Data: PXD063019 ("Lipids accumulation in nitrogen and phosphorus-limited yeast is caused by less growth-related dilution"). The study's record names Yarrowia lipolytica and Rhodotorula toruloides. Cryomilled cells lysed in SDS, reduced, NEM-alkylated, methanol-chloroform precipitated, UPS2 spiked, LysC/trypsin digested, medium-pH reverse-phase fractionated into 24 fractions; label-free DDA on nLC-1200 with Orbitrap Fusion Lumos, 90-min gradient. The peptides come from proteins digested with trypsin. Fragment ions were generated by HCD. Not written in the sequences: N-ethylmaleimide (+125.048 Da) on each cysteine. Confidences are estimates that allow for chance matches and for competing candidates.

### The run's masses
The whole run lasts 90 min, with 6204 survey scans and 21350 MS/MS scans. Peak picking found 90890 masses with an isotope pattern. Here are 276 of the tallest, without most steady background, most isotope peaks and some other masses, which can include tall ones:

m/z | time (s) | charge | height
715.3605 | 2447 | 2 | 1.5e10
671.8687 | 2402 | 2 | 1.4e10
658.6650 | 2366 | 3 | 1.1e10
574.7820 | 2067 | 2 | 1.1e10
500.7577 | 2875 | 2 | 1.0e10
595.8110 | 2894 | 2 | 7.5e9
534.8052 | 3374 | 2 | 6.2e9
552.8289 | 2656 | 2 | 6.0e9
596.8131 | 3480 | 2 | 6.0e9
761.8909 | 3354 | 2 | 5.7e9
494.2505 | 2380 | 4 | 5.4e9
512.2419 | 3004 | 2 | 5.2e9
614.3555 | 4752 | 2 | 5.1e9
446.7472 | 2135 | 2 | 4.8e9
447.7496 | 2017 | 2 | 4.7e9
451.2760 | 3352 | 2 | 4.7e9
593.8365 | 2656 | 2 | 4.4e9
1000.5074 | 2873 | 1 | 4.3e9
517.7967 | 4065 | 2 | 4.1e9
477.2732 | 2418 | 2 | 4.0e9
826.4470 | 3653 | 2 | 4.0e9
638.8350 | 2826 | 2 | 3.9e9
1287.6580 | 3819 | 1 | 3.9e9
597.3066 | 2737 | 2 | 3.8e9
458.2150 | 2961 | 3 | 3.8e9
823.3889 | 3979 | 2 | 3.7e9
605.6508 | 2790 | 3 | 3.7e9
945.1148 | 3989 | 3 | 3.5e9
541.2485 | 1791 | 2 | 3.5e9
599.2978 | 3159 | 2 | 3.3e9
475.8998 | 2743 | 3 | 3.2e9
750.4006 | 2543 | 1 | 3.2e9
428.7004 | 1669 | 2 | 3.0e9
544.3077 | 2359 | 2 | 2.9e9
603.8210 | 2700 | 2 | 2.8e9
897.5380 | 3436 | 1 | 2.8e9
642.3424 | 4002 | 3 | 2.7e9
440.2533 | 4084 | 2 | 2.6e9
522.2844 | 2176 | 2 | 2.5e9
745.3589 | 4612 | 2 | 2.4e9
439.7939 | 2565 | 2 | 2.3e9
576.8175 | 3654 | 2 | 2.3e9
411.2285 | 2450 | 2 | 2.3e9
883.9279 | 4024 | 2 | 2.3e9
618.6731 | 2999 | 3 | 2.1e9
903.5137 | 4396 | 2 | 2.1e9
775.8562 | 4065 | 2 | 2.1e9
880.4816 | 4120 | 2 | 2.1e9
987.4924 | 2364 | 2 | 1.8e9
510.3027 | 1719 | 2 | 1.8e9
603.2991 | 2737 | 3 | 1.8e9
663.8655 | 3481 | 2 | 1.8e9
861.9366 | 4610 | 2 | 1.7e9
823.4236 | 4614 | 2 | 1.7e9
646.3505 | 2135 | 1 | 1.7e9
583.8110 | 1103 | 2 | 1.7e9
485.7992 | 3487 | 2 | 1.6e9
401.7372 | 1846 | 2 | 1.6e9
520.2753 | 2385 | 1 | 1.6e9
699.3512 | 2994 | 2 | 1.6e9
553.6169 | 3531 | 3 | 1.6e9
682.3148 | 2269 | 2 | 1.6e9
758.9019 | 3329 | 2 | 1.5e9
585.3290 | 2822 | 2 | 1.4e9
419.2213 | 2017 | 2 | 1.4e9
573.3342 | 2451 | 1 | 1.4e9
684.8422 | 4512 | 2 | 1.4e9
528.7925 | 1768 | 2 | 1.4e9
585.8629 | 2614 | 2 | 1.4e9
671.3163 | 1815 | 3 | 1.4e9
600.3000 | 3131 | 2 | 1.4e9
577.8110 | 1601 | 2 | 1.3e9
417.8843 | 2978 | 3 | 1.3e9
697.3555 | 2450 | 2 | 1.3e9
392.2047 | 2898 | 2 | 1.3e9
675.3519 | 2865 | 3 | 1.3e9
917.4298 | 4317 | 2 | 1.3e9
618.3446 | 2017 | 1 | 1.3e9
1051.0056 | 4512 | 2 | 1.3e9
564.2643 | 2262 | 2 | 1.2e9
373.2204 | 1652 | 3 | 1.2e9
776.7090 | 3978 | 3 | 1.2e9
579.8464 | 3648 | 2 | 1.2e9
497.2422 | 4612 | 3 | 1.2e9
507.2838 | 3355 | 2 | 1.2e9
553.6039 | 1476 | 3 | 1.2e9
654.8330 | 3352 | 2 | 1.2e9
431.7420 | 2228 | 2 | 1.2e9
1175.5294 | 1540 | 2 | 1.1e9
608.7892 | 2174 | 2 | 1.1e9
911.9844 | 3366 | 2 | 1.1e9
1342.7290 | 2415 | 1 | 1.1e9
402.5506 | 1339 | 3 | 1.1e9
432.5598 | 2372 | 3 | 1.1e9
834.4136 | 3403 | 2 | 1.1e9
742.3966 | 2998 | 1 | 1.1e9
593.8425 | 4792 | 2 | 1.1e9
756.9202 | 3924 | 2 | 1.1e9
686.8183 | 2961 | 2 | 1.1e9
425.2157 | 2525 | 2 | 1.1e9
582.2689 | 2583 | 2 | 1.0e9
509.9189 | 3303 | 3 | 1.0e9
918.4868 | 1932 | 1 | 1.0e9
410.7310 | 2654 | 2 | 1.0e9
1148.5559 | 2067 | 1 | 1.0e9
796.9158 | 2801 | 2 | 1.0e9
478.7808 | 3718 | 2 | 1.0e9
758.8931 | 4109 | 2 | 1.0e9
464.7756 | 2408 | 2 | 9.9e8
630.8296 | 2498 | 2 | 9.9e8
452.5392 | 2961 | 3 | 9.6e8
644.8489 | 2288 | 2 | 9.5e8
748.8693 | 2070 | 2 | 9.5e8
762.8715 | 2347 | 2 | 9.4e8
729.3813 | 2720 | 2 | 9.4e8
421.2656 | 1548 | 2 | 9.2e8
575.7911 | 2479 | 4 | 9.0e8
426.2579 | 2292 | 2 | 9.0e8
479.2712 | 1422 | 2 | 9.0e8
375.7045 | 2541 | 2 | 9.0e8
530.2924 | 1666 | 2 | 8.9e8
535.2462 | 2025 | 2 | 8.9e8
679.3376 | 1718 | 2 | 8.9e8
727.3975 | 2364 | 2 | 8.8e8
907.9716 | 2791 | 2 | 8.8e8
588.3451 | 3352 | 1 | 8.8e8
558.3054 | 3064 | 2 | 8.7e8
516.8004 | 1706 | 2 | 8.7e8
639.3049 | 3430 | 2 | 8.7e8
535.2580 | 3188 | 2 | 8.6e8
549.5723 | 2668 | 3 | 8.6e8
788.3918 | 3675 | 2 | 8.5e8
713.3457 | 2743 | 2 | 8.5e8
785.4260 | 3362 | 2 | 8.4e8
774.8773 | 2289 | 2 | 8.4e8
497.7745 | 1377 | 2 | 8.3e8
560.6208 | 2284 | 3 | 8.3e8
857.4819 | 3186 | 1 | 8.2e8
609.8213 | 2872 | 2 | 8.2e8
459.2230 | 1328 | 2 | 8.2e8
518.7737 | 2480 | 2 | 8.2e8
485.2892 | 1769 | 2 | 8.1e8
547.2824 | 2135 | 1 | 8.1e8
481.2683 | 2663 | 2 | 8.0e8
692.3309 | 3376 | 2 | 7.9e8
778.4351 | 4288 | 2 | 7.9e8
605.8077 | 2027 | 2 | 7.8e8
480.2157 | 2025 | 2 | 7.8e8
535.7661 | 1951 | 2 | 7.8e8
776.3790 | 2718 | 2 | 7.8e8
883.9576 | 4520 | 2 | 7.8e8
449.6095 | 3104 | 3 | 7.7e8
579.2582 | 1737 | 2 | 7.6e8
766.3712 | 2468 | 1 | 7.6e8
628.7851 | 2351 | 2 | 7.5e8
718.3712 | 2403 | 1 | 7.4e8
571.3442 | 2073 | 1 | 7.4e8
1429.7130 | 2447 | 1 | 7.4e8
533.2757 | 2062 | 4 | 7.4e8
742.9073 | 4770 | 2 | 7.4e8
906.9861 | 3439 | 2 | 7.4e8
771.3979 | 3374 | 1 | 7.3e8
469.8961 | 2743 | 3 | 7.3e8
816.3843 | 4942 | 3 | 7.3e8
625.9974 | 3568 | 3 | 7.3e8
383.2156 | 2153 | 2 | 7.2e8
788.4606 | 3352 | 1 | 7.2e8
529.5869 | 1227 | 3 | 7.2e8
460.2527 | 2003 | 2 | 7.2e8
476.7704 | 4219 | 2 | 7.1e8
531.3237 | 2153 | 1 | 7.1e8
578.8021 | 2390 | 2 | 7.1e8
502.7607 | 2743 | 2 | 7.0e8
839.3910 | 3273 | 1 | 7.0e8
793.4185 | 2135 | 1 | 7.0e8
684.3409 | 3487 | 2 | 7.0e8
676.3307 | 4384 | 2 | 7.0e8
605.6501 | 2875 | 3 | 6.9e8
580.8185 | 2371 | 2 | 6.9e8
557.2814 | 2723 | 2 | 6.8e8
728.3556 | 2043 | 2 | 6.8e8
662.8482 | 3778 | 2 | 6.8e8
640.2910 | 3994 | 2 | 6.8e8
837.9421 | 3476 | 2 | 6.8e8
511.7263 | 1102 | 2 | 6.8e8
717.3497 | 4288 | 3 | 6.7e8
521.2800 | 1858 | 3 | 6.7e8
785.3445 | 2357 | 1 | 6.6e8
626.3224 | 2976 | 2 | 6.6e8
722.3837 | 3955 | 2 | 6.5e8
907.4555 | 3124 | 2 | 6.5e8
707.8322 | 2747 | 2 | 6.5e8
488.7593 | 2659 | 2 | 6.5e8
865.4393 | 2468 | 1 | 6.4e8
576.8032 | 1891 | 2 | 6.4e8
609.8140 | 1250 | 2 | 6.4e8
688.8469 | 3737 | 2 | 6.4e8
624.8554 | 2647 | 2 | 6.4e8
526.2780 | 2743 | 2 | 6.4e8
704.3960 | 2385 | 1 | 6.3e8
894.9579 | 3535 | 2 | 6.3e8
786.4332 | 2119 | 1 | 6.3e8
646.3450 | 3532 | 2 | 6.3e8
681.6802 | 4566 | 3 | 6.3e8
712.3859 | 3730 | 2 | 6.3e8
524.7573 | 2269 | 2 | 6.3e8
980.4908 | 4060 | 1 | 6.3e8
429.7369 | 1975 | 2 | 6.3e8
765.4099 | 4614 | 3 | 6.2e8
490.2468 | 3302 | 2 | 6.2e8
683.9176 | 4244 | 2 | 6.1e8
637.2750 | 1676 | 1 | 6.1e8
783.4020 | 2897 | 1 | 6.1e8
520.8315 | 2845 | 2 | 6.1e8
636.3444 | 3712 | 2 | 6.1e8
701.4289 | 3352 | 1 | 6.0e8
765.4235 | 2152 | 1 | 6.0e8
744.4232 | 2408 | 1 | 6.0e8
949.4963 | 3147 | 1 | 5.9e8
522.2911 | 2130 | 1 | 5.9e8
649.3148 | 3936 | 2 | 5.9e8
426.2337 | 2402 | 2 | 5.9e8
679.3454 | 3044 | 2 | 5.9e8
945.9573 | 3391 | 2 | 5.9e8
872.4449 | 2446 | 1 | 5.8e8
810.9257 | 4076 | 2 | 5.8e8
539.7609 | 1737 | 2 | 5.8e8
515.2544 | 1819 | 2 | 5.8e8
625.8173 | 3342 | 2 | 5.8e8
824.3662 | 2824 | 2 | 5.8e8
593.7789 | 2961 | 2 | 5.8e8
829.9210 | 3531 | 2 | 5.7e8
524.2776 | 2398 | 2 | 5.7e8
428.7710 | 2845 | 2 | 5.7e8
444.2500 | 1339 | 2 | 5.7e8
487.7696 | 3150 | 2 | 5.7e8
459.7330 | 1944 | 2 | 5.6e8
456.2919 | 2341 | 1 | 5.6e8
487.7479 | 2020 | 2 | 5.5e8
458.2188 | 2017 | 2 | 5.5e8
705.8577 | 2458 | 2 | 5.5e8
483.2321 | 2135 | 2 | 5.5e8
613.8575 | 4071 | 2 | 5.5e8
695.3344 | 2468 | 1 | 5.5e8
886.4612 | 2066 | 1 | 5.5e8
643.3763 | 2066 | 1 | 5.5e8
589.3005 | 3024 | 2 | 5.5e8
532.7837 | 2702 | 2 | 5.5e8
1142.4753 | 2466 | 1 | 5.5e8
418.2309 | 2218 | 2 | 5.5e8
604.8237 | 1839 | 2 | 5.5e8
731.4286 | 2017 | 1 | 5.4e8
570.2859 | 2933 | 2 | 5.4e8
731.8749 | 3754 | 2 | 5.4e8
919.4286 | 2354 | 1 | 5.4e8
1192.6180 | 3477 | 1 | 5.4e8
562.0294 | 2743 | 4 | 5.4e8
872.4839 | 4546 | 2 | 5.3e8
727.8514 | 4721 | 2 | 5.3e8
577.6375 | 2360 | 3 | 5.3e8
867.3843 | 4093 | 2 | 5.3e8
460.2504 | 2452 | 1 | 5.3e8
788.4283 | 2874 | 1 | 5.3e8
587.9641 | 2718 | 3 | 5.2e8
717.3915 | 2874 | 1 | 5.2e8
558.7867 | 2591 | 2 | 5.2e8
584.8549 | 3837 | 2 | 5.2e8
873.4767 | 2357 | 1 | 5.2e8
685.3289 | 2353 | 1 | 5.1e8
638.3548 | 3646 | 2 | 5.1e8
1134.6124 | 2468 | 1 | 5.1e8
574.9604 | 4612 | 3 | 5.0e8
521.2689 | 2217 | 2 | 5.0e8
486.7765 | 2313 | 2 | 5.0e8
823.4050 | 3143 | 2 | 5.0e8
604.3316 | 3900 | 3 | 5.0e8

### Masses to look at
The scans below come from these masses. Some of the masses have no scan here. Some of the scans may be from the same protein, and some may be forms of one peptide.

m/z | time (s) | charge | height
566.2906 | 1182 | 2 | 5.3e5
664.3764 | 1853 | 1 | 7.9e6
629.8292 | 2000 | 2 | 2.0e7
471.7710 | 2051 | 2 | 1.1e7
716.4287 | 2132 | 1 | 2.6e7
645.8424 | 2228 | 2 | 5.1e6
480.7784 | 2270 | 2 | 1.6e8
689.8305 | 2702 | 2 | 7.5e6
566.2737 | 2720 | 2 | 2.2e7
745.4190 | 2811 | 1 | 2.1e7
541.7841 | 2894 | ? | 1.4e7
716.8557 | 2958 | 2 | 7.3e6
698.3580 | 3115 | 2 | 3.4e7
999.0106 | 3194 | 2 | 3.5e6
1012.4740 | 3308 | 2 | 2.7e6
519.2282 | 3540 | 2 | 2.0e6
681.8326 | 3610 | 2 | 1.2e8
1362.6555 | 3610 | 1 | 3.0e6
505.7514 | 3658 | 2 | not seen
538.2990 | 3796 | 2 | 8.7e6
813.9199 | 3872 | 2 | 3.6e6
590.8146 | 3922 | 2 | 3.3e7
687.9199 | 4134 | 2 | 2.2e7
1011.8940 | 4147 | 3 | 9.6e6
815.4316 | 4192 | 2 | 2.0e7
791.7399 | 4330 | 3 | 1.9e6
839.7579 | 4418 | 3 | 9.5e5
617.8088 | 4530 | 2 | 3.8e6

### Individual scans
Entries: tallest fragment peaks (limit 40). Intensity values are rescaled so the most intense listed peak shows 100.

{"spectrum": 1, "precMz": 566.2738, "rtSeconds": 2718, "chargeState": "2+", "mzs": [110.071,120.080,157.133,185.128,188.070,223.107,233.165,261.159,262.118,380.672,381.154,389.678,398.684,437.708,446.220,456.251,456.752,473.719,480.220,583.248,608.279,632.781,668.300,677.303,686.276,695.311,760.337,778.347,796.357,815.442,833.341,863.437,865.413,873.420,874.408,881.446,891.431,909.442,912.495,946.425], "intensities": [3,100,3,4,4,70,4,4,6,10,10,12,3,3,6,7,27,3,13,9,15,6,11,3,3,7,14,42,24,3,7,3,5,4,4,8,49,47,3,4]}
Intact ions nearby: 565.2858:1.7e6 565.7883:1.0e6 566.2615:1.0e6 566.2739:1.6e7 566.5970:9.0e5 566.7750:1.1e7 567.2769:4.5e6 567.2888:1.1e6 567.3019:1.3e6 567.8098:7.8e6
Peptide candidates:
#1 NEHVQSTLFG: 0.99
Source protein: Myosin 5 (FGENESH: predicted gene_17.57, A0A0K3CQS6)
Fragment annotation: y2 = 223.107 | b3 = 381.154 | b4 = 480.220 | b5 = 608.279 | b6 = 695.311 | b7 = 796.357 | b7++ = 398.684 | b8 = 909.442 | b6-H2O = 677.303 | b7-H2O = 778.347 | b7-H2O++ = 389.678 | b8-H2O = 891.431 | b8-H2O++ = 446.220 | a8 = 881.446 | int. LF-CO = 233.165 | int. LF = 261.159 | immonium H = 110.071 | immonium F = 120.080

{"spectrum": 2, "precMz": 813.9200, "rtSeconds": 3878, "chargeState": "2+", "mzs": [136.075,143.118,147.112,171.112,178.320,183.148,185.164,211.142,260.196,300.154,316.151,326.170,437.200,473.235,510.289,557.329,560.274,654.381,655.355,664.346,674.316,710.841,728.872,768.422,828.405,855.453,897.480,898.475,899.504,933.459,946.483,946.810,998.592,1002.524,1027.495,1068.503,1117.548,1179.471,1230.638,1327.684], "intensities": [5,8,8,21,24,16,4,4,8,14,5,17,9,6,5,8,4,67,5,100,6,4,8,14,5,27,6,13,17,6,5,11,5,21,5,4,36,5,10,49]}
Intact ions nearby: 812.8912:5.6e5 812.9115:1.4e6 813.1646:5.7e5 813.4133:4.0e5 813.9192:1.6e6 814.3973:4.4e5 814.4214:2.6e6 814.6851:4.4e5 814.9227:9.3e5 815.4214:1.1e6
Peptide candidates:
#1 VAEPIDFSNPPAELK: 0.99
Source protein: RHTO0S12e06304g1_1 (RHTO0S_12e06304g, A0A061B9G6)
Fragment annotation: y1 = 147.112 | y2 = 260.196 | y5 = 557.329 | y6 = 654.381 | y7 = 768.422 | y8 = 855.453 | y9 = 1002.524 | y10 = 1117.548 | y11 = 1230.638 | y12 = 1327.684 | y12++ = 664.346 | y13++ = 728.872 | b2 = 171.112 | b3 = 300.154 | b5 = 510.289 | a2 = 143.118 | int. PI-CO = 183.148 | int. PI = 211.142 | int. PID = 326.170 | int. PIDF = 473.235 | int. PIDFSN = 674.316

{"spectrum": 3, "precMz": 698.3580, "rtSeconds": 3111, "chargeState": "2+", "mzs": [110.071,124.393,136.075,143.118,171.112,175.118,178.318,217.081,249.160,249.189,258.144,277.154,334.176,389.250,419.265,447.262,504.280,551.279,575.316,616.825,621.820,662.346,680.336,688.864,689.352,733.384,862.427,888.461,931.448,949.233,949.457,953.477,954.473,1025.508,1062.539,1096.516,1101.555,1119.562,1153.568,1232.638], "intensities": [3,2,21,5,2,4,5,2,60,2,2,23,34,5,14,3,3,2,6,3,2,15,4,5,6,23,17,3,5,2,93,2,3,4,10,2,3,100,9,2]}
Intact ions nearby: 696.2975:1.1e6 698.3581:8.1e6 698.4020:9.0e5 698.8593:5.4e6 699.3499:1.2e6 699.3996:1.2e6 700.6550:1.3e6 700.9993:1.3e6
Peptide candidates:
#1 YIGISEASADTIR: 0.99
Source protein: Myosin 5 (FGENESH: predicted gene_17.57, A0A0K3CQS6)
Fragment annotation: y1 = 175.118 | y3 = 389.250 | y4 = 504.280 | y5 = 575.316 | y6 = 662.346 | y7 = 733.384 | y8 = 862.427 | y9 = 949.457 | y10 = 1062.539 | y11 = 1119.562 | y12 = 1232.638 | y12++ = 616.825 | b2 = 277.154 | b3 = 334.176 | b4 = 447.262 | y9-H2O = 931.448 | y11-H2O = 1101.555 | y11-H2O++ = 551.279 | a2 = 249.160 | a4 = 419.265 | precursor-H2O++ = 689.352 | int. IG-CO = 143.118 | int. IG = 171.112 | int. SE = 217.081 | int. GIS = 258.144 | immonium Y = 136.075

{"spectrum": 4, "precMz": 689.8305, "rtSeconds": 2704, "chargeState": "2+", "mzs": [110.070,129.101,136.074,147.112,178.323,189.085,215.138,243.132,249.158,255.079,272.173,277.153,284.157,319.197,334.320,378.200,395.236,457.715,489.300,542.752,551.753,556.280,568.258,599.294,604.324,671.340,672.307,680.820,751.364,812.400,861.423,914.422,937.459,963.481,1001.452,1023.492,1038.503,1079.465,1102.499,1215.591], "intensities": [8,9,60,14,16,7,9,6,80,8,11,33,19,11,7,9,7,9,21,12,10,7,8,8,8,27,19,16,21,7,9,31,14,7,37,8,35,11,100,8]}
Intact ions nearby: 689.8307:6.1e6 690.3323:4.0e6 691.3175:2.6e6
Peptide candidates:
#1 YLTSYM(+15.99)DGLTAK: 0.99
Source protein: DNA topoisomerase I (FGENESH: predicted gene_3.456, A0A0K3C8T0)
Fragment annotation: y1 = 147.112 | y3 = 319.197 | y5 = 489.300 | y6 = 604.324 | y7 = 751.364 | y8 = 914.422 | y8++ = 457.715 | y9 = 1001.452 | y10 = 1102.499 | y10++ = 551.753 | y11 = 1215.591 | b2 = 277.153 | b3 = 378.200 | y1-H2O = 129.101 | y9-CH4SO = 937.459 | y10-CH4SO = 1038.503 | y10-H2O++ = 542.752 | y11-H2O++ = 599.294 | a2 = 249.158 | precursor-H2O++ = 680.820 | int. TS = 189.085 | int. LT = 215.138 | immonium Y = 136.074

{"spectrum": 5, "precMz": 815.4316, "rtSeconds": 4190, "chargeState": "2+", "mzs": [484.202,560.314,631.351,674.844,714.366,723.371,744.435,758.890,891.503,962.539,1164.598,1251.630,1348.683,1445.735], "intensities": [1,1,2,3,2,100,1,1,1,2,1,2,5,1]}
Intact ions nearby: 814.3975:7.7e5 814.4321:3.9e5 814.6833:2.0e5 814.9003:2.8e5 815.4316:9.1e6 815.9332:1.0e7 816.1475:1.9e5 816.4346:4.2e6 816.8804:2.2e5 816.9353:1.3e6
Peptide candidates:
#1 LAPPSSDAFLAAVQSR: 0.99
Source protein: Nitroreductase domain-containing protein (AAT19DRAFT_13767, A0A2T0A9P3)
Fragment annotation: y5 = 560.314 | y6 = 631.351 | y7 = 744.435 | y8 = 891.503 | y9 = 962.539 | y11 = 1164.598 | y12 = 1251.630 | y13 = 1348.683 | y13++ = 674.844 | y14 = 1445.735 | y14++ = 723.371 | y15++ = 758.890 | y14-H2O++ = 714.366 | int. PPSSD = 484.202

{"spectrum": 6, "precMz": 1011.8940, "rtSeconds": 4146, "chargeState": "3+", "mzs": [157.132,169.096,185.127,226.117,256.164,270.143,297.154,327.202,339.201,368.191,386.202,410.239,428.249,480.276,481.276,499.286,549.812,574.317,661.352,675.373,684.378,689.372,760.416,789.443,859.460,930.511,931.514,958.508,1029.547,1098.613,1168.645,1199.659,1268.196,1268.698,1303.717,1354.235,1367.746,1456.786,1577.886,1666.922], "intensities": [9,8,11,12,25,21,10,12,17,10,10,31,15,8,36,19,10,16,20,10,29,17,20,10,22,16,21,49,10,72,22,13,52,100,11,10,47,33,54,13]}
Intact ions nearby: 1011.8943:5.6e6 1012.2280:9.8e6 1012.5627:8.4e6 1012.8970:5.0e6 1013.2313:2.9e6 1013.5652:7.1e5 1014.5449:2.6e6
Peptide candidates:
#1 ALAATAPTAPAAHAAAVPLPATPAAVVSPAASTK: 0.90
Source protein: BY PROTMAP: gi|472583799|gb|EMS21423.1| epidermal growth factor receptor substrate 15 [Rhodosporidium toruloides NP11] gi|647402217|emb|CDR48498.1| RHTO0S18e01376g1_1 [Rhodosporidium toruloides] (FGENESH: predicted gene_4.77, A0A0K3CD12)
Fragment annotation: y6 = 574.317 | y7 = 661.352 | y8 = 760.416 | y12 = 1098.613 | y12++ = 549.812 | y13 = 1199.659 | y15 = 1367.746 | y15++ = 684.378 | y17 = 1577.886 | y17++ = 789.443 | y28++ = 1268.196 | y29++ = 1303.717 | y30++ = 1354.235 | b2 = 185.127 | b3 = 256.164 | b4 = 327.202 | b5 = 428.249 | b6 = 499.286 | b17 = 1456.786 | b19 = 1666.922 | y15-H2O++ = 675.373 | b5-H2O = 410.239 | b6-H2O = 481.276 | a2 = 157.132 | int. AP = 169.096 | int. TAP = 270.143 | int. AAVP = 339.201 | y28++ iso1 = 1268.698

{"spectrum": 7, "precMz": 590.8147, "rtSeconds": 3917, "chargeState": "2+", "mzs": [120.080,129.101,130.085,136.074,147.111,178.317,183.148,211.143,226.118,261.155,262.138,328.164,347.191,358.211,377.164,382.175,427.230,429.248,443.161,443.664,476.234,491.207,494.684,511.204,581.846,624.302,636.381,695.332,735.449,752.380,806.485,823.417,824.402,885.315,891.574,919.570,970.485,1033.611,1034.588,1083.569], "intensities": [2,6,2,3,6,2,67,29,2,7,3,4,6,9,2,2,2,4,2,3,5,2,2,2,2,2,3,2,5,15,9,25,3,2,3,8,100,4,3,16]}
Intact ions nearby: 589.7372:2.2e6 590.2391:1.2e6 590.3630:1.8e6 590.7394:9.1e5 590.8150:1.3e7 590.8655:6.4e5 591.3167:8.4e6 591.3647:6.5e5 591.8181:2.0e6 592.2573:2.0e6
Peptide candidates:
#1 PIFAYLEAEK: 0.99
Source protein: DNA topoisomerase I (FGENESH: predicted gene_3.456, A0A0K3C8T0)
Fragment annotation: y1 = 147.111 | y3 = 347.191 | y4 = 476.234 | y6 = 752.380 | y7 = 823.417 | y8 = 970.485 | y9 = 1083.569 | b2 = 211.143 | b3 = 358.211 | b4 = 429.248 | y1-H2O = 129.101 | y1-NH3 = 130.085 | a2 = 183.148 | int. FAY = 382.175 | immonium F = 120.080 | immonium Y = 136.074

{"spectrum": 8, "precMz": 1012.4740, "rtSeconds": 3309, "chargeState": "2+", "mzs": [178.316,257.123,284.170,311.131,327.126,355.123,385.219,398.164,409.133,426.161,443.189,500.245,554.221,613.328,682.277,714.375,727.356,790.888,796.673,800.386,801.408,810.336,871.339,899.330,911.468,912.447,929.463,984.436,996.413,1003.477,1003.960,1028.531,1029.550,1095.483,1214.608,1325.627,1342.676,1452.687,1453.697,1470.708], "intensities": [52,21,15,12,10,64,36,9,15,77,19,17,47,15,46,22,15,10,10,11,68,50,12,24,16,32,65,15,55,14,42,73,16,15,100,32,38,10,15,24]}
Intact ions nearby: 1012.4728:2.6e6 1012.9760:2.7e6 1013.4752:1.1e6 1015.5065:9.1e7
Peptide candidates:
#1 (-17.03)-QNEAQQQWVQSTLDTHK: 0.99
Source protein: Uncharacterized protein (AAT19DRAFT_10948, A0A2S9ZYJ2)
Fragment annotation: y2 = 284.170 | y3 = 385.219 | y4 = 500.245 | y5 = 613.328 | y6 = 714.375 | y7 = 801.408 | y8 = 929.463 | y9 = 1028.531 | y10 = 1214.608 | y11 = 1342.676 | b3 = 355.123 | b4 = 426.161 | b5 = 554.221 | b6 = 682.277 | b7 = 810.336 | b8 = 996.413 | b9 = 1095.483 | y8-NH3 = 912.447 | y12-NH3 = 1453.697 | y12-NH3++ = 727.356 | y13-H2O++ = 790.888 | b4-NH3 = 409.133 | a3 = 327.126 | a4 = 398.164 | precursor-H2O++ = 1003.477 | precursor-NH3++ = 1003.960 | int. QQ = 257.123 | int. NEAQ = 443.189

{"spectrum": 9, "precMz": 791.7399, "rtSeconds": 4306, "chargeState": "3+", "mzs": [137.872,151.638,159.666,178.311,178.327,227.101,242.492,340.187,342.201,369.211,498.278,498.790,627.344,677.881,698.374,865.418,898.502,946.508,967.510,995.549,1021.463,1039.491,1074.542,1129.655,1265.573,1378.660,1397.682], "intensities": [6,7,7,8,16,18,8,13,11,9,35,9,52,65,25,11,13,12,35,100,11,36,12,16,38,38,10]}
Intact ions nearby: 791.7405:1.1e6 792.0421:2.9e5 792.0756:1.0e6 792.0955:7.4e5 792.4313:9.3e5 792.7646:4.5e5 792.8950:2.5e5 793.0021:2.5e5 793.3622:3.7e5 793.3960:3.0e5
Peptide candidates:
#1 AEANKPCSLPELPSLAPASQPK: 0.90
Source protein: Uncharacterized protein (AAT19DRAFT_10948, A0A2S9ZYJ2)
Fragment annotation: y6 = 627.344 | y7 = 698.374 | y9 = 898.502 | y10 = 995.549 | y10++ = 498.278 | b9 = 1039.491 | b11 = 1265.573 | b12 = 1378.660 | b9-H2O = 1021.463 | b16-NH3++ = 865.418 | int. PE = 227.101 | int. LPE = 340.187 | int. PSLA = 369.211

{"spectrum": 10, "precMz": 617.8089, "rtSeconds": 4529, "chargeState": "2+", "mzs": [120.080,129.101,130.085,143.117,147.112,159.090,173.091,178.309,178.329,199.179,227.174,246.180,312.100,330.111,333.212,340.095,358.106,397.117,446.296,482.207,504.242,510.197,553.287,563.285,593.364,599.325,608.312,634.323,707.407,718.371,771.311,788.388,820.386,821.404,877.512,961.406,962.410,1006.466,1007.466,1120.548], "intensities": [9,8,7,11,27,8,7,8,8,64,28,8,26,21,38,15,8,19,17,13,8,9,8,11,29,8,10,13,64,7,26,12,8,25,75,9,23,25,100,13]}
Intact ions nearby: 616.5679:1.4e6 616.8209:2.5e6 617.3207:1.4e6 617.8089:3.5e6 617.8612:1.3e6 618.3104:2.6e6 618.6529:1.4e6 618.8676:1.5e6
Peptide candidates:
#1 ECGLNFISVK: 0.99
Source protein: Peroxisomal ATPase PEX1 (RHTO0S_04e04632g, A0A061APA4)
Fragment annotation: y1 = 147.112 | y2 = 246.180 | y3 = 333.212 | y4 = 446.296 | y5 = 593.364 | y6 = 707.407 | y8 = 877.512 | y9++ = 553.287 | b2 = 358.106 | y1-H2O = 129.101 | y1-NH3 = 130.085 | b2-H2O = 340.095 | b3-H2O = 397.117 | b4-H2O = 510.197 | b6-H2O = 771.311 | a2 = 330.111 | immonium F = 120.080

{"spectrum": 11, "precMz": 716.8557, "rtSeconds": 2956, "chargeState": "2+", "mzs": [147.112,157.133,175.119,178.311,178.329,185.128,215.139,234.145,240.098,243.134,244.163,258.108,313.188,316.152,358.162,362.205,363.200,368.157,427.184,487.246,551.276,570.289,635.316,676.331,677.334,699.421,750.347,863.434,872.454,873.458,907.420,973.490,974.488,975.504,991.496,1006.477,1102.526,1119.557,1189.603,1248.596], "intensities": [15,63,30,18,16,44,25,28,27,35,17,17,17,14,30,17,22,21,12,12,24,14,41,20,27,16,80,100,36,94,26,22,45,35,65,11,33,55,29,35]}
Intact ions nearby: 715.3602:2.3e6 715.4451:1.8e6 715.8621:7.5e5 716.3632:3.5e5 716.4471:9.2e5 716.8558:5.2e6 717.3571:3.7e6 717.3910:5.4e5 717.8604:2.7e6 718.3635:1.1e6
Peptide candidates:
#1 ALEQQLDSWQSK: 0.99
Source protein: Myosin 5 (FGENESH: predicted gene_17.57, A0A0K3CQS6)
Fragment annotation: y1 = 147.112 | y2 = 234.145 | y3 = 362.205 | y5 = 635.316 | y6 = 750.347 | y7 = 863.434 | y8 = 991.496 | y9 = 1119.557 | y10 = 1248.596 | b2 = 185.128 | b5 = 570.289 | y8-H2O = 973.490 | y8-H2O++ = 487.246 | y9-NH3 = 1102.526 | y9-H2O++ = 551.276 | a2 = 157.133 | int. EQ-H2O = 240.098 | int. EQ = 258.108 | int. LDS = 316.152
Likely also present: IEDVTPVPTDSTR, charge 2, m/z 715.36; its peaks: y1 = 175.119 | b2 = 243.134 | b3 = 358.162 | y3 = 363.200 | y6 = 676.331 | y8 = 872.454

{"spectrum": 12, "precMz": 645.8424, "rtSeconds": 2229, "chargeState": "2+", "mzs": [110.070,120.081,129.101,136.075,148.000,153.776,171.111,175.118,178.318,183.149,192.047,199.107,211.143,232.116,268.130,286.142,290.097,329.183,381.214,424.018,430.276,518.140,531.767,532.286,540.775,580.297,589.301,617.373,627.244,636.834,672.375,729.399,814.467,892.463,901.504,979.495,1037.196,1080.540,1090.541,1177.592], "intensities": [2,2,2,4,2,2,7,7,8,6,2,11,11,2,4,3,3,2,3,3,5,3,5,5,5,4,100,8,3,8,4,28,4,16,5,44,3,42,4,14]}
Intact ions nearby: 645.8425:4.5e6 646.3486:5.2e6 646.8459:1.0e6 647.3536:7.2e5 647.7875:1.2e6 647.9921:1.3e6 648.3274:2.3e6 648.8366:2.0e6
Peptide candidates:
#1 IPTSYGNQAALR: 0.99
Source protein: Uncharacterized protein (AAT19DRAFT_10948, A0A2S9ZYJ2)
Fragment annotation: y1 = 175.118 | y4 = 430.276 | y6 = 672.375 | y7 = 729.399 | y8 = 892.463 | y9 = 979.495 | y10 = 1080.540 | y10++ = 540.775 | y11 = 1177.592 | y11++ = 589.301 | b2 = 211.143 | y10-H2O++ = 531.767 | y11-H2O++ = 580.297 | b4-H2O = 381.214 | a2 = 183.149 | precursor-H2O++ = 636.834 | int. PT-CO = 171.111 | int. PT = 199.107 | int. PTS-H2O = 268.130 | int. PTS = 286.142 | immonium Y = 136.075

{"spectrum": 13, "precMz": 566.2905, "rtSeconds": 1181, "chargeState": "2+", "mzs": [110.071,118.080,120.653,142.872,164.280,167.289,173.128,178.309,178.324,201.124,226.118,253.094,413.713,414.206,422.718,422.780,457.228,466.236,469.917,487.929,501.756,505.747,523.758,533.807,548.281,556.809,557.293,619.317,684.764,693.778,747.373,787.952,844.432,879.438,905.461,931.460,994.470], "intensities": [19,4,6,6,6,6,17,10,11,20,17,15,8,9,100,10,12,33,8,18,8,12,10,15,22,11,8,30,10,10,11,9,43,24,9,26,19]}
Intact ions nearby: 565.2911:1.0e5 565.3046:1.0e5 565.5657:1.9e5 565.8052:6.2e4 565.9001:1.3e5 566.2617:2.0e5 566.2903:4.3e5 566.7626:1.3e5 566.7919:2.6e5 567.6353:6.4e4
Peptide candidates:
#1 SLSPQATGGSAR: 0.90
Source protein: BY PROTMAP: gi|472583799|gb|EMS21423.1| epidermal growth factor receptor substrate 15 [Rhodosporidium toruloides NP11] gi|647402217|emb|CDR48498.1| RHTO0S18e01376g1_1 [Rhodosporidium toruloides] (FGENESH: predicted gene_4.77, A0A0K3CD12)
Fragment annotation: y6 = 548.281 | y7 = 619.317 | y8 = 747.373 | y9 = 844.432 | y9++ = 422.718 | y10 = 931.460 | y10++ = 466.236 | b2 = 201.124 | y9-H2O++ = 413.713 | y9-NH3++ = 414.206 | y10-H2O++ = 457.228 | a2 = 173.128 | precursor-H2O++ = 557.293 | int. PQ = 226.118

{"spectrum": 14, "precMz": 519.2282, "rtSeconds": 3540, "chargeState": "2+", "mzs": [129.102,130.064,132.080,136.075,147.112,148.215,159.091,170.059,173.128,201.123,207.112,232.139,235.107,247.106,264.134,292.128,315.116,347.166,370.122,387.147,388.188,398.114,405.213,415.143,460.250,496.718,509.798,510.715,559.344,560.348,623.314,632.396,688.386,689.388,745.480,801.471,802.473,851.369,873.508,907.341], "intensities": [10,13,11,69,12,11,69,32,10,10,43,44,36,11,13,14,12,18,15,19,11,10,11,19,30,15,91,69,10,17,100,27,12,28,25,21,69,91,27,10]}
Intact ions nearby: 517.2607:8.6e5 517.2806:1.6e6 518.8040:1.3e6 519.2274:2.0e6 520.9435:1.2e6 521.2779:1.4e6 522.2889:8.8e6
Peptide candidates:
#1 WCYLDGR: 0.99
Source protein: DNA topoisomerase I (FGENESH: predicted gene_3.456, A0A0K3C8T0)
Fragment annotation: y2 = 232.139 | y3 = 347.166 | y4 = 460.250 | y5 = 623.314 | y6 = 851.369 | b2 = 415.143 | a2 = 387.147 | precursor-NH3++ = 510.715 | immonium Y = 136.075 | immonium W = 159.091

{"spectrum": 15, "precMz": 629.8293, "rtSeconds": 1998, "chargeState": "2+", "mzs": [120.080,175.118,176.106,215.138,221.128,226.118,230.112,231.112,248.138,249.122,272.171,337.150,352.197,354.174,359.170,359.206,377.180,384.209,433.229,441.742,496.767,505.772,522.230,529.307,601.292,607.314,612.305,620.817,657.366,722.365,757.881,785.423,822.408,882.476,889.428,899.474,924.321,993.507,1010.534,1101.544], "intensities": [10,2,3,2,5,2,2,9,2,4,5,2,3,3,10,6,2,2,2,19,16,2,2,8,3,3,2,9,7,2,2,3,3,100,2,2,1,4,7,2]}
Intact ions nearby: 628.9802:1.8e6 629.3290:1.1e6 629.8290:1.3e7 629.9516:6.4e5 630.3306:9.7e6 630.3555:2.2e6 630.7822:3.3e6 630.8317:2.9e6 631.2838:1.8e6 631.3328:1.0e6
Peptide candidates:
#1 FTQPQQGLSPR: 0.99
Source protein: BY PROTMAP: gi|472583799|gb|EMS21423.1| epidermal growth factor receptor substrate 15 [Rhodosporidium toruloides NP11] gi|647402217|emb|CDR48498.1| RHTO0S18e01376g1_1 [Rhodosporidium toruloides] (FGENESH: predicted gene_4.77, A0A0K3CD12)
Fragment annotation: y1 = 175.118 | y2 = 272.171 | y3 = 359.206 | y5 = 529.307 | y6 = 657.366 | y7 = 785.423 | y8 = 882.476 | y8++ = 441.742 | y9 = 1010.534 | y9++ = 505.772 | b2 = 249.122 | b3 = 377.180 | y7-H2O++ = 384.209 | y8-NH3++ = 433.229 | y9-NH3 = 993.507 | y9-H2O++ = 496.767 | b2-H2O = 231.112 | b3-H2O = 359.170 | a2 = 221.128 | precursor-H2O++ = 620.817 | int. QP = 226.118 | int. TQ = 230.112 | int. QPQ = 354.174 | immonium F = 120.080

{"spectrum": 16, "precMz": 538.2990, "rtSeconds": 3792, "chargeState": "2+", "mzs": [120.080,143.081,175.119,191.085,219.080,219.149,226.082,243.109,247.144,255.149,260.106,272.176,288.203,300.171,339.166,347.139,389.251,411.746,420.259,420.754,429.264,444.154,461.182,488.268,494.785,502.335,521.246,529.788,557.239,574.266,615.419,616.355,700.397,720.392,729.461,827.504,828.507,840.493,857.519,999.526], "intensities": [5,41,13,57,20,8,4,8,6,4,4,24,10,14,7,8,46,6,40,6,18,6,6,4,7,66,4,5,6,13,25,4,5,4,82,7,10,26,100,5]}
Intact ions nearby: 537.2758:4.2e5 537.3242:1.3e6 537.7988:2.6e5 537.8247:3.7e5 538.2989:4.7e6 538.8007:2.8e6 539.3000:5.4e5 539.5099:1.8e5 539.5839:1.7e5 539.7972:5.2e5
Peptide candidates:
#1 SMQNLLTLR: 0.70
#2 SMQNLITLR: 0.25
I/L variants: identical fragment masses.
Source protein: Myosin 5 (FGENESH: predicted gene_17.57, A0A0K3CQS6)
Fragment annotation (best match): y1 = 175.119 | y2 = 288.203 | y3 = 389.251 | y4 = 502.335 | y5 = 615.419 | y6 = 729.461 | y7 = 857.519 | y7++ = 429.264 | y8++ = 494.785 | b2 = 219.080 | b3 = 347.139 | b4 = 461.182 | b5 = 574.266 | y7-NH3 = 840.493 | y7-H2O++ = 420.259 | y7-NH3++ = 420.754 | b4-NH3 = 444.154 | b5-NH3 = 557.239 | a2 = 191.085 | precursor-NH3++ = 529.788 | int. QN = 243.109 | int. MQ = 260.106

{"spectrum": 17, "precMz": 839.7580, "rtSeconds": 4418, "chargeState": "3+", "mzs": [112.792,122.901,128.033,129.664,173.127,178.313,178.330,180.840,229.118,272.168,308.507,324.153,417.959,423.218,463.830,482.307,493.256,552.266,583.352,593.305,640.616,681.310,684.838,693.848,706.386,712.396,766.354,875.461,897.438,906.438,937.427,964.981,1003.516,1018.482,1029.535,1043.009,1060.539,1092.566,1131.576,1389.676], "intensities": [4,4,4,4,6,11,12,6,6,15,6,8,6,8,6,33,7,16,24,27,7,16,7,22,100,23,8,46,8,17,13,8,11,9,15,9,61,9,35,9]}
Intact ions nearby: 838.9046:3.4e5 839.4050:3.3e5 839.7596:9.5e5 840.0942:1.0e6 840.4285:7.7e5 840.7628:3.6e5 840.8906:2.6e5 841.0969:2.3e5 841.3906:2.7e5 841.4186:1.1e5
Peptide candidates:
#1 NDHLLLPPEVEEAGQYETPLPR: 0.99
Source protein: Myosin 5 (FGENESH: predicted gene_17.57, A0A0K3CQS6)
Fragment annotation: y2 = 272.168 | y4 = 482.307 | y5 = 583.352 | y6 = 712.396 | y7 = 875.461 | y8 = 1003.516 | y9 = 1060.539 | y10 = 1131.576 | y16++ = 906.438 | b5 = 593.305 | b6 = 706.386 | b9 = 1029.535 | b12++ = 693.848 | b18++ = 1018.482 | y8-H2O++ = 493.256 | y16-H2O++ = 897.438 | b12-H2O++ = 684.838 | int. EV = 229.118 | int. PPE = 324.153 | int. PPEVE = 552.266 | int. PPEVEE = 681.310

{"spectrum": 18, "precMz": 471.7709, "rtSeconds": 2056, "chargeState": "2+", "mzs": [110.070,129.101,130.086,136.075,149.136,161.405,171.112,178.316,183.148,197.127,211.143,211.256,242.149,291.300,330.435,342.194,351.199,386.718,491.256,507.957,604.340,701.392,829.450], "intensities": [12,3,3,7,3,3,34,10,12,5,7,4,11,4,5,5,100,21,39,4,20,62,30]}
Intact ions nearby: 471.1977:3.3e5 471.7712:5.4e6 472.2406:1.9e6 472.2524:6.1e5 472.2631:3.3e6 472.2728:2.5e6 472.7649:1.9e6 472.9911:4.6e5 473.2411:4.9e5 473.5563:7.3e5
Peptide candidates:
#1 LGAPLSSAAR: 0.99
Source protein: Peroxisomal ATPase PEX1 (RHTO0S_04e04632g, A0A061APA4)
Fragment annotation: y5 = 491.256 | y6 = 604.340 | y7 = 701.392 | y7++ = 351.199 | y8++ = 386.718 | y9 = 829.450 | b2 = 171.112 | b3 = 242.149 | y7-H2O++ = 342.194 | int. PL-CO = 183.148 | int. PL = 211.143

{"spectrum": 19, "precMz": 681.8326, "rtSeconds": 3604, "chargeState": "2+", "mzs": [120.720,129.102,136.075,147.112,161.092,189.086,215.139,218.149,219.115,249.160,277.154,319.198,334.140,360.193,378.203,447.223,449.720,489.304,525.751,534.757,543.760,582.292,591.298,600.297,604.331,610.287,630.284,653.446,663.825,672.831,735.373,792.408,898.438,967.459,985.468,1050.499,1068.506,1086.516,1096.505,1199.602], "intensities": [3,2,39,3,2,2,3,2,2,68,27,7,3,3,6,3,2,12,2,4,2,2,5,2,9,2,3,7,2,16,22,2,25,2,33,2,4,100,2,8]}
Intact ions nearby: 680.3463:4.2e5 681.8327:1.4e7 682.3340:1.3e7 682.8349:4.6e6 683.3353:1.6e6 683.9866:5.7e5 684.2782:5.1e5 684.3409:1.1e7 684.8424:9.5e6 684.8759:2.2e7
Against scan 4, the neutral mass is about 16.00 Da lighter. Recurring here: scan 4's b2, b3, y1, y3, y5 and y6. Moved by the same mass, divided by the ion's charge: that scan's y7 to 735.373, y8 to 898.438, y8++ to 449.720, y9 to 985.468, y10 to 1086.516.
Peptide candidates:
#1 YLTSYMDGLTAK: 0.99
Source protein: DNA topoisomerase I (FGENESH: predicted gene_3.456, A0A0K3C8T0)
Fragment annotation: y1 = 147.112 | y2 = 218.149 | y3 = 319.198 | y5 = 489.304 | y6 = 604.331 | y7 = 735.373 | y8 = 898.438 | y8++ = 449.720 | y9 = 985.468 | y10 = 1086.516 | y10++ = 543.760 | y11 = 1199.602 | y11++ = 600.297 | b2 = 277.154 | b3 = 378.203 | y1-H2O = 129.102 | y9-H2O = 967.459 | y10-H2O = 1068.506 | y10-H2O++ = 534.757 | y11-H2O++ = 591.298 | b3-H2O = 360.193 | b4-H2O = 447.223 | b5-H2O = 610.287 | a2 = 249.160 | precursor-H2O++ = 672.831 | int. TS-CO = 161.092 | int. TS = 189.086 | int. LT = 215.139 | immonium Y = 136.075

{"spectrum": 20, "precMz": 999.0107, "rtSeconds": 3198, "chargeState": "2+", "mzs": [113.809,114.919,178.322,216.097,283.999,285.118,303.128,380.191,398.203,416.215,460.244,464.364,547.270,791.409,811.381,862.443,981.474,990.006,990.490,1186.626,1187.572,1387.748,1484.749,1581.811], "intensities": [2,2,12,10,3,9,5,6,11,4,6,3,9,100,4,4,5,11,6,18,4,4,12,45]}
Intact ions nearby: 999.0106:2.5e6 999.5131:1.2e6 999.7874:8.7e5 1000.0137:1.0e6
Peptide candidates:
#1 QSSLPPSNPNLTTISPTDK: 0.90
Source protein: BY PROTMAP: gi|472583799|gb|EMS21423.1| epidermal growth factor receptor substrate 15 [Rhodosporidium toruloides NP11] gi|647402217|emb|CDR48498.1| RHTO0S18e01376g1_1 [Rhodosporidium toruloides] (FGENESH: predicted gene_4.77, A0A0K3CD12)
Fragment annotation: y4 = 460.244 | y5 = 547.270 | y8 = 862.443 | y11 = 1186.626 | y14 = 1484.749 | y15 = 1581.811 | y15++ = 791.409 | b2 = 216.097 | b3 = 303.128 | b4 = 416.215 | b8 = 811.381 | b3-H2O = 285.118 | b4-H2O = 398.203 | precursor-H2O++ = 990.006 | precursor-NH3++ = 990.490

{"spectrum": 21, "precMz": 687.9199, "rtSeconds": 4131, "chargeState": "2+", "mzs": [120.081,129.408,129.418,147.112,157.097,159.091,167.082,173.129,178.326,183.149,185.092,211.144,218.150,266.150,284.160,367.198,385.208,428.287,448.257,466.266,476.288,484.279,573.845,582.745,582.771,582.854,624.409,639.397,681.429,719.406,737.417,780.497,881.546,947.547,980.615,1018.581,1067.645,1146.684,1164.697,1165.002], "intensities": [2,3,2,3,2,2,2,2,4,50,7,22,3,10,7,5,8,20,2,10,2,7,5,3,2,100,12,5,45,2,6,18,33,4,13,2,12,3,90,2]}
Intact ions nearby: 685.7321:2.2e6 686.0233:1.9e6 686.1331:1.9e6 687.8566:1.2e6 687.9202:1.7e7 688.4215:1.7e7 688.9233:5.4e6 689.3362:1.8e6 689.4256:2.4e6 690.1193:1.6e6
Peptide candidates:
#1 PIPSVTVGPVPLAK: 0.99
Source protein: Myosin 5 (FGENESH: predicted gene_17.57, A0A0K3CQS6)
Fragment annotation: y1 = 147.112 | y2 = 218.150 | y4 = 428.287 | y6 = 624.409 | y7 = 681.429 | y8 = 780.497 | y9 = 881.546 | y10 = 980.615 | y11 = 1067.645 | y12 = 1164.697 | y12++ = 582.854 | y13++ = 639.397 | b2 = 211.144 | b10 = 947.547 | y12-H2O = 1146.684 | y12-H2O++ = 573.845 | b5-H2O = 476.288 | a2 = 183.149 | int. VG = 157.097 | int. PS-H2O = 167.082 | int. PS = 185.092 | int. PSV-H2O = 266.150 | int. PSV = 284.160 | int. PSVT = 385.208 | int. PSVTV = 484.279

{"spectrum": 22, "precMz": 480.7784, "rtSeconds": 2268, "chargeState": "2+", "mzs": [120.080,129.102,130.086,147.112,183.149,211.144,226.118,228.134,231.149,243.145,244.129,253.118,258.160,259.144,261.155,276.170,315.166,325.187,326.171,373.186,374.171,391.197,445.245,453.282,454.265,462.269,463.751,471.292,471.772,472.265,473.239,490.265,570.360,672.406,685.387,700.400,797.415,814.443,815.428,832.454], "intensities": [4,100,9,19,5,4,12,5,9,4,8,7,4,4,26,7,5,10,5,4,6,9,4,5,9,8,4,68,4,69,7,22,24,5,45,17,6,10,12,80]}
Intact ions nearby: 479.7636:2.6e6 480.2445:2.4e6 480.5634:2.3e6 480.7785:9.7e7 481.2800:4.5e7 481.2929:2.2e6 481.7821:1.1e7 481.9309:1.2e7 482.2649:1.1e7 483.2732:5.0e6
Peptide candidates:
#1 KFDVPLNK: 0.99
Source protein: DNA topoisomerase I (FGENESH: predicted gene_3.456, A0A0K3C8T0)
Fragment annotation: y1 = 147.112 | y2 = 261.155 | y4 = 471.292 | y5 = 570.360 | y6 = 685.387 | y7 = 832.454 | b2 = 276.170 | b3 = 391.197 | b4 = 490.265 | b6 = 700.400 | b7 = 814.443 | y1-H2O = 129.102 | y1-NH3 = 130.086 | y2-H2O = 243.145 | y2-NH3 = 244.129 | y4-H2O = 453.282 | y4-NH3 = 454.265 | y7-NH3 = 815.428 | b2-H2O = 258.160 | b2-NH3 = 259.144 | b3-H2O = 373.186 | b3-NH3 = 374.171 | b4-NH3 = 473.239 | b7-NH3 = 797.415 | a4 = 462.269 | a6 = 672.406 | precursor-H2O++ = 471.772 | precursor-NH3++ = 472.265 | int. PL-CO = 183.149 | int. PL = 211.144 | int. LN = 228.134 | int. PLN = 325.187 | immonium F = 120.080

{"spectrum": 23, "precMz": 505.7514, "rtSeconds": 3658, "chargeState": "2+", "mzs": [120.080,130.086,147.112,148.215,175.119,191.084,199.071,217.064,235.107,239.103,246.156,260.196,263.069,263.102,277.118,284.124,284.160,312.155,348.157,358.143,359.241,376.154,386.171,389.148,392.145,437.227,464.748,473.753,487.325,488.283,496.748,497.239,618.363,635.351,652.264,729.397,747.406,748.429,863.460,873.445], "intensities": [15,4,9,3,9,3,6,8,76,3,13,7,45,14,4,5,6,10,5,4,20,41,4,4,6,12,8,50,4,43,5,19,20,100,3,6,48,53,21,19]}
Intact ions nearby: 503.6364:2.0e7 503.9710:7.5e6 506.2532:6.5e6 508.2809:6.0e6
Peptide candidates:
#1 M(+15.99)DLFEIAR: 0.99
Source protein: Myosin 5 (FGENESH: predicted gene_17.57, A0A0K3CQS6)
Fragment annotation: y1 = 175.119 | y2 = 246.156 | y3 = 359.241 | y4 = 488.283 | y5 = 635.351 | y6 = 748.429 | y7 = 863.460 | b2 = 263.069 | b3 = 376.154 | b5 = 652.264 | b2-CH4SO = 199.071 | b3-CH4SO = 312.155 | b3-H2O = 358.143 | a3 = 348.157 | precursor-CH4SO++ = 473.753 | precursor-H2O++ = 496.748 | precursor-NH3++ = 497.239 | int. FE = 277.118 | immonium F = 120.080
Likely also present: DFEMQVLK, charge 2, m/z 505.25; its peaks: y1 = 147.112 | y2 = 260.196 | b2 = 263.102 | b3 = 392.145 | y4 = 487.325 | y5 = 618.363 | y6 = 747.406

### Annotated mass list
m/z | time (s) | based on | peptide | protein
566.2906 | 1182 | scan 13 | SLSPQATGGSAR | BY PROTMAP: gi|472583799|gb|EMS21423.1| epidermal growth factor receptor substrate 15 [Rhodosporidium toruloides NP11] gi|647402217|emb|CDR48498.1| RHTO0S18e01376g1_1 [Rhodosporidium toruloides] (A0A0K3CD12)
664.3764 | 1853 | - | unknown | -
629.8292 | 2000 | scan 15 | FTQPQQGLSPR | BY PROTMAP: gi|472583799|gb|EMS21423.1| epidermal growth factor receptor substrate 15 [Rhodosporidium toruloides NP11] gi|647402217|emb|CDR48498.1| RHTO0S18e01376g1_1 [Rhodosporidium toruloides] (A0A0K3CD12)
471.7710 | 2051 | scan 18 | LGAPLSSAAR | Peroxisomal ATPase PEX1 (A0A061APA4)
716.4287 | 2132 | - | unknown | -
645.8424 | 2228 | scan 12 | IPTSYGNQAALR | Uncharacterized protein (A0A2S9ZYJ2)
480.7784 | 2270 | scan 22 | KFDVPLNK | DNA topoisomerase I (A0A0K3C8T0)
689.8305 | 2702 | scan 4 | YLTSYM(+15.99)DGLTAK | DNA topoisomerase I (A0A0K3C8T0)
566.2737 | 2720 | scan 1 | NEHVQSTLFG | Myosin 5 (A0A0K3CQS6)
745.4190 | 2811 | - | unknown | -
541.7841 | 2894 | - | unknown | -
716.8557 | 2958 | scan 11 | ALEQQLDSWQSK | Myosin 5 (A0A0K3CQS6)
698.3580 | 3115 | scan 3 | YIGISEASADTIR | Myosin 5 (A0A0K3CQS6)
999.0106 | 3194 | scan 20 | QSSLPPSNPNLTTISPTDK | BY PROTMAP: gi|472583799|gb|EMS21423.1| epidermal growth factor receptor substrate 15 [Rhodosporidium toruloides NP11] gi|647402217|emb|CDR48498.1| RHTO0S18e01376g1_1 [Rhodosporidium toruloides] (A0A0K3CD12)
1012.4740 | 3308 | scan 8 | (-17.03)-QNEAQQQWVQSTLDTHK | Uncharacterized protein (A0A2S9ZYJ2)
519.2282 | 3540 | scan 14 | WCYLDGR | DNA topoisomerase I (A0A0K3C8T0)
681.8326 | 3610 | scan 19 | YLTSYMDGLTAK | DNA topoisomerase I (A0A0K3C8T0)
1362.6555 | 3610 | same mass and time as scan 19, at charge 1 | YLTSYMDGLTAK | DNA topoisomerase I (A0A0K3C8T0)
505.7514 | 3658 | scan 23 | M(+15.99)DLFEIAR | Myosin 5 (A0A0K3CQS6)
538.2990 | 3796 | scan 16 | SMQNLLTLR (I or L uncertain) | Myosin 5 (A0A0K3CQS6)
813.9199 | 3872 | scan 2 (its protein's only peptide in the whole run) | VAEPIDFSNPPAELK | RHTO0S12e06304g1_1 (A0A061B9G6) (rests on one peptide)
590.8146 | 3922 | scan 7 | PIFAYLEAEK | DNA topoisomerase I (A0A0K3C8T0)
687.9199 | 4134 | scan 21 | PIPSVTVGPVPLAK | Myosin 5 (A0A0K3CQS6)
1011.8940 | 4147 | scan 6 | ALAATAPTAPAAHAAAVPLPATPAAVVSPAASTK | BY PROTMAP: gi|472583799|gb|EMS21423.1| epidermal growth factor receptor substrate 15 [Rhodosporidium toruloides NP11] gi|647402217|emb|CDR48498.1| RHTO0S18e01376g1_1 [Rhodosporidium toruloides] (A0A0K3CD12)
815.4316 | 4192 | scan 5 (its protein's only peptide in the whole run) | LAPPSSDAFLAAVQSR | Nitroreductase domain-containing protein (A0A2T0A9P3) (rests on one peptide)
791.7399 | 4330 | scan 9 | AEANKPCSLPELPSLAPASQPK | Uncharacterized protein (A0A2S9ZYJ2)
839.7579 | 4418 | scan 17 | NDHLLLPPEVEEAGQYETPLPR | Myosin 5 (A0A0K3CQS6)
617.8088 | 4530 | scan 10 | ECGLNFISVK | Peroxisomal ATPase PEX1 (A0A061APA4)

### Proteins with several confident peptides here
- Scans 1, 3, 11, 16, 17, 21 and 23: 7 peptides of Myosin 5 (FGENESH: predicted gene_17.57, A0A0K3CQS6). These scans cover residues 1053-1064, 1648-1669, 1727-1740, 1845-1852, 1862-1870, 1877-1889 and 2049-2058 of its 2058 residues.
- Scans 4, 7, 14, 19 and 22: 4 peptides of DNA topoisomerase I (FGENESH: predicted gene_3.456, A0A0K3C8T0). These scans cover residues 378-387, 414-420, 645-656 and 878-885 of its 907 residues.
- Scans 6, 13, 15 and 20: 4 peptides of BY PROTMAP: gi|472583799|gb|EMS21423.1| epidermal growth factor receptor substrate 15 [Rhodosporidium toruloides NP11] gi|647402217|emb|CDR48498.1| RHTO0S18e01376g1_1 [Rhodosporidium toruloides] (FGENESH: predicted gene_4.77, A0A0K3CD12). These scans cover residues 150-168, 472-483, 732-765 and 773-783 of its 1438 residues.
- Scans 8, 9 and 12: 3 peptides of Uncharacterized protein (AAT19DRAFT_10948, A0A2S9ZYJ2). These scans cover residues 262-283, 439-450 and 458-474 of its 525 residues.
- Scans 10 and 18: 2 peptides of Peroxisomal ATPase PEX1 (RHTO0S_04e04632g, A0A061APA4). These scans cover residues 371-380 and 753-762 of its 1060 residues.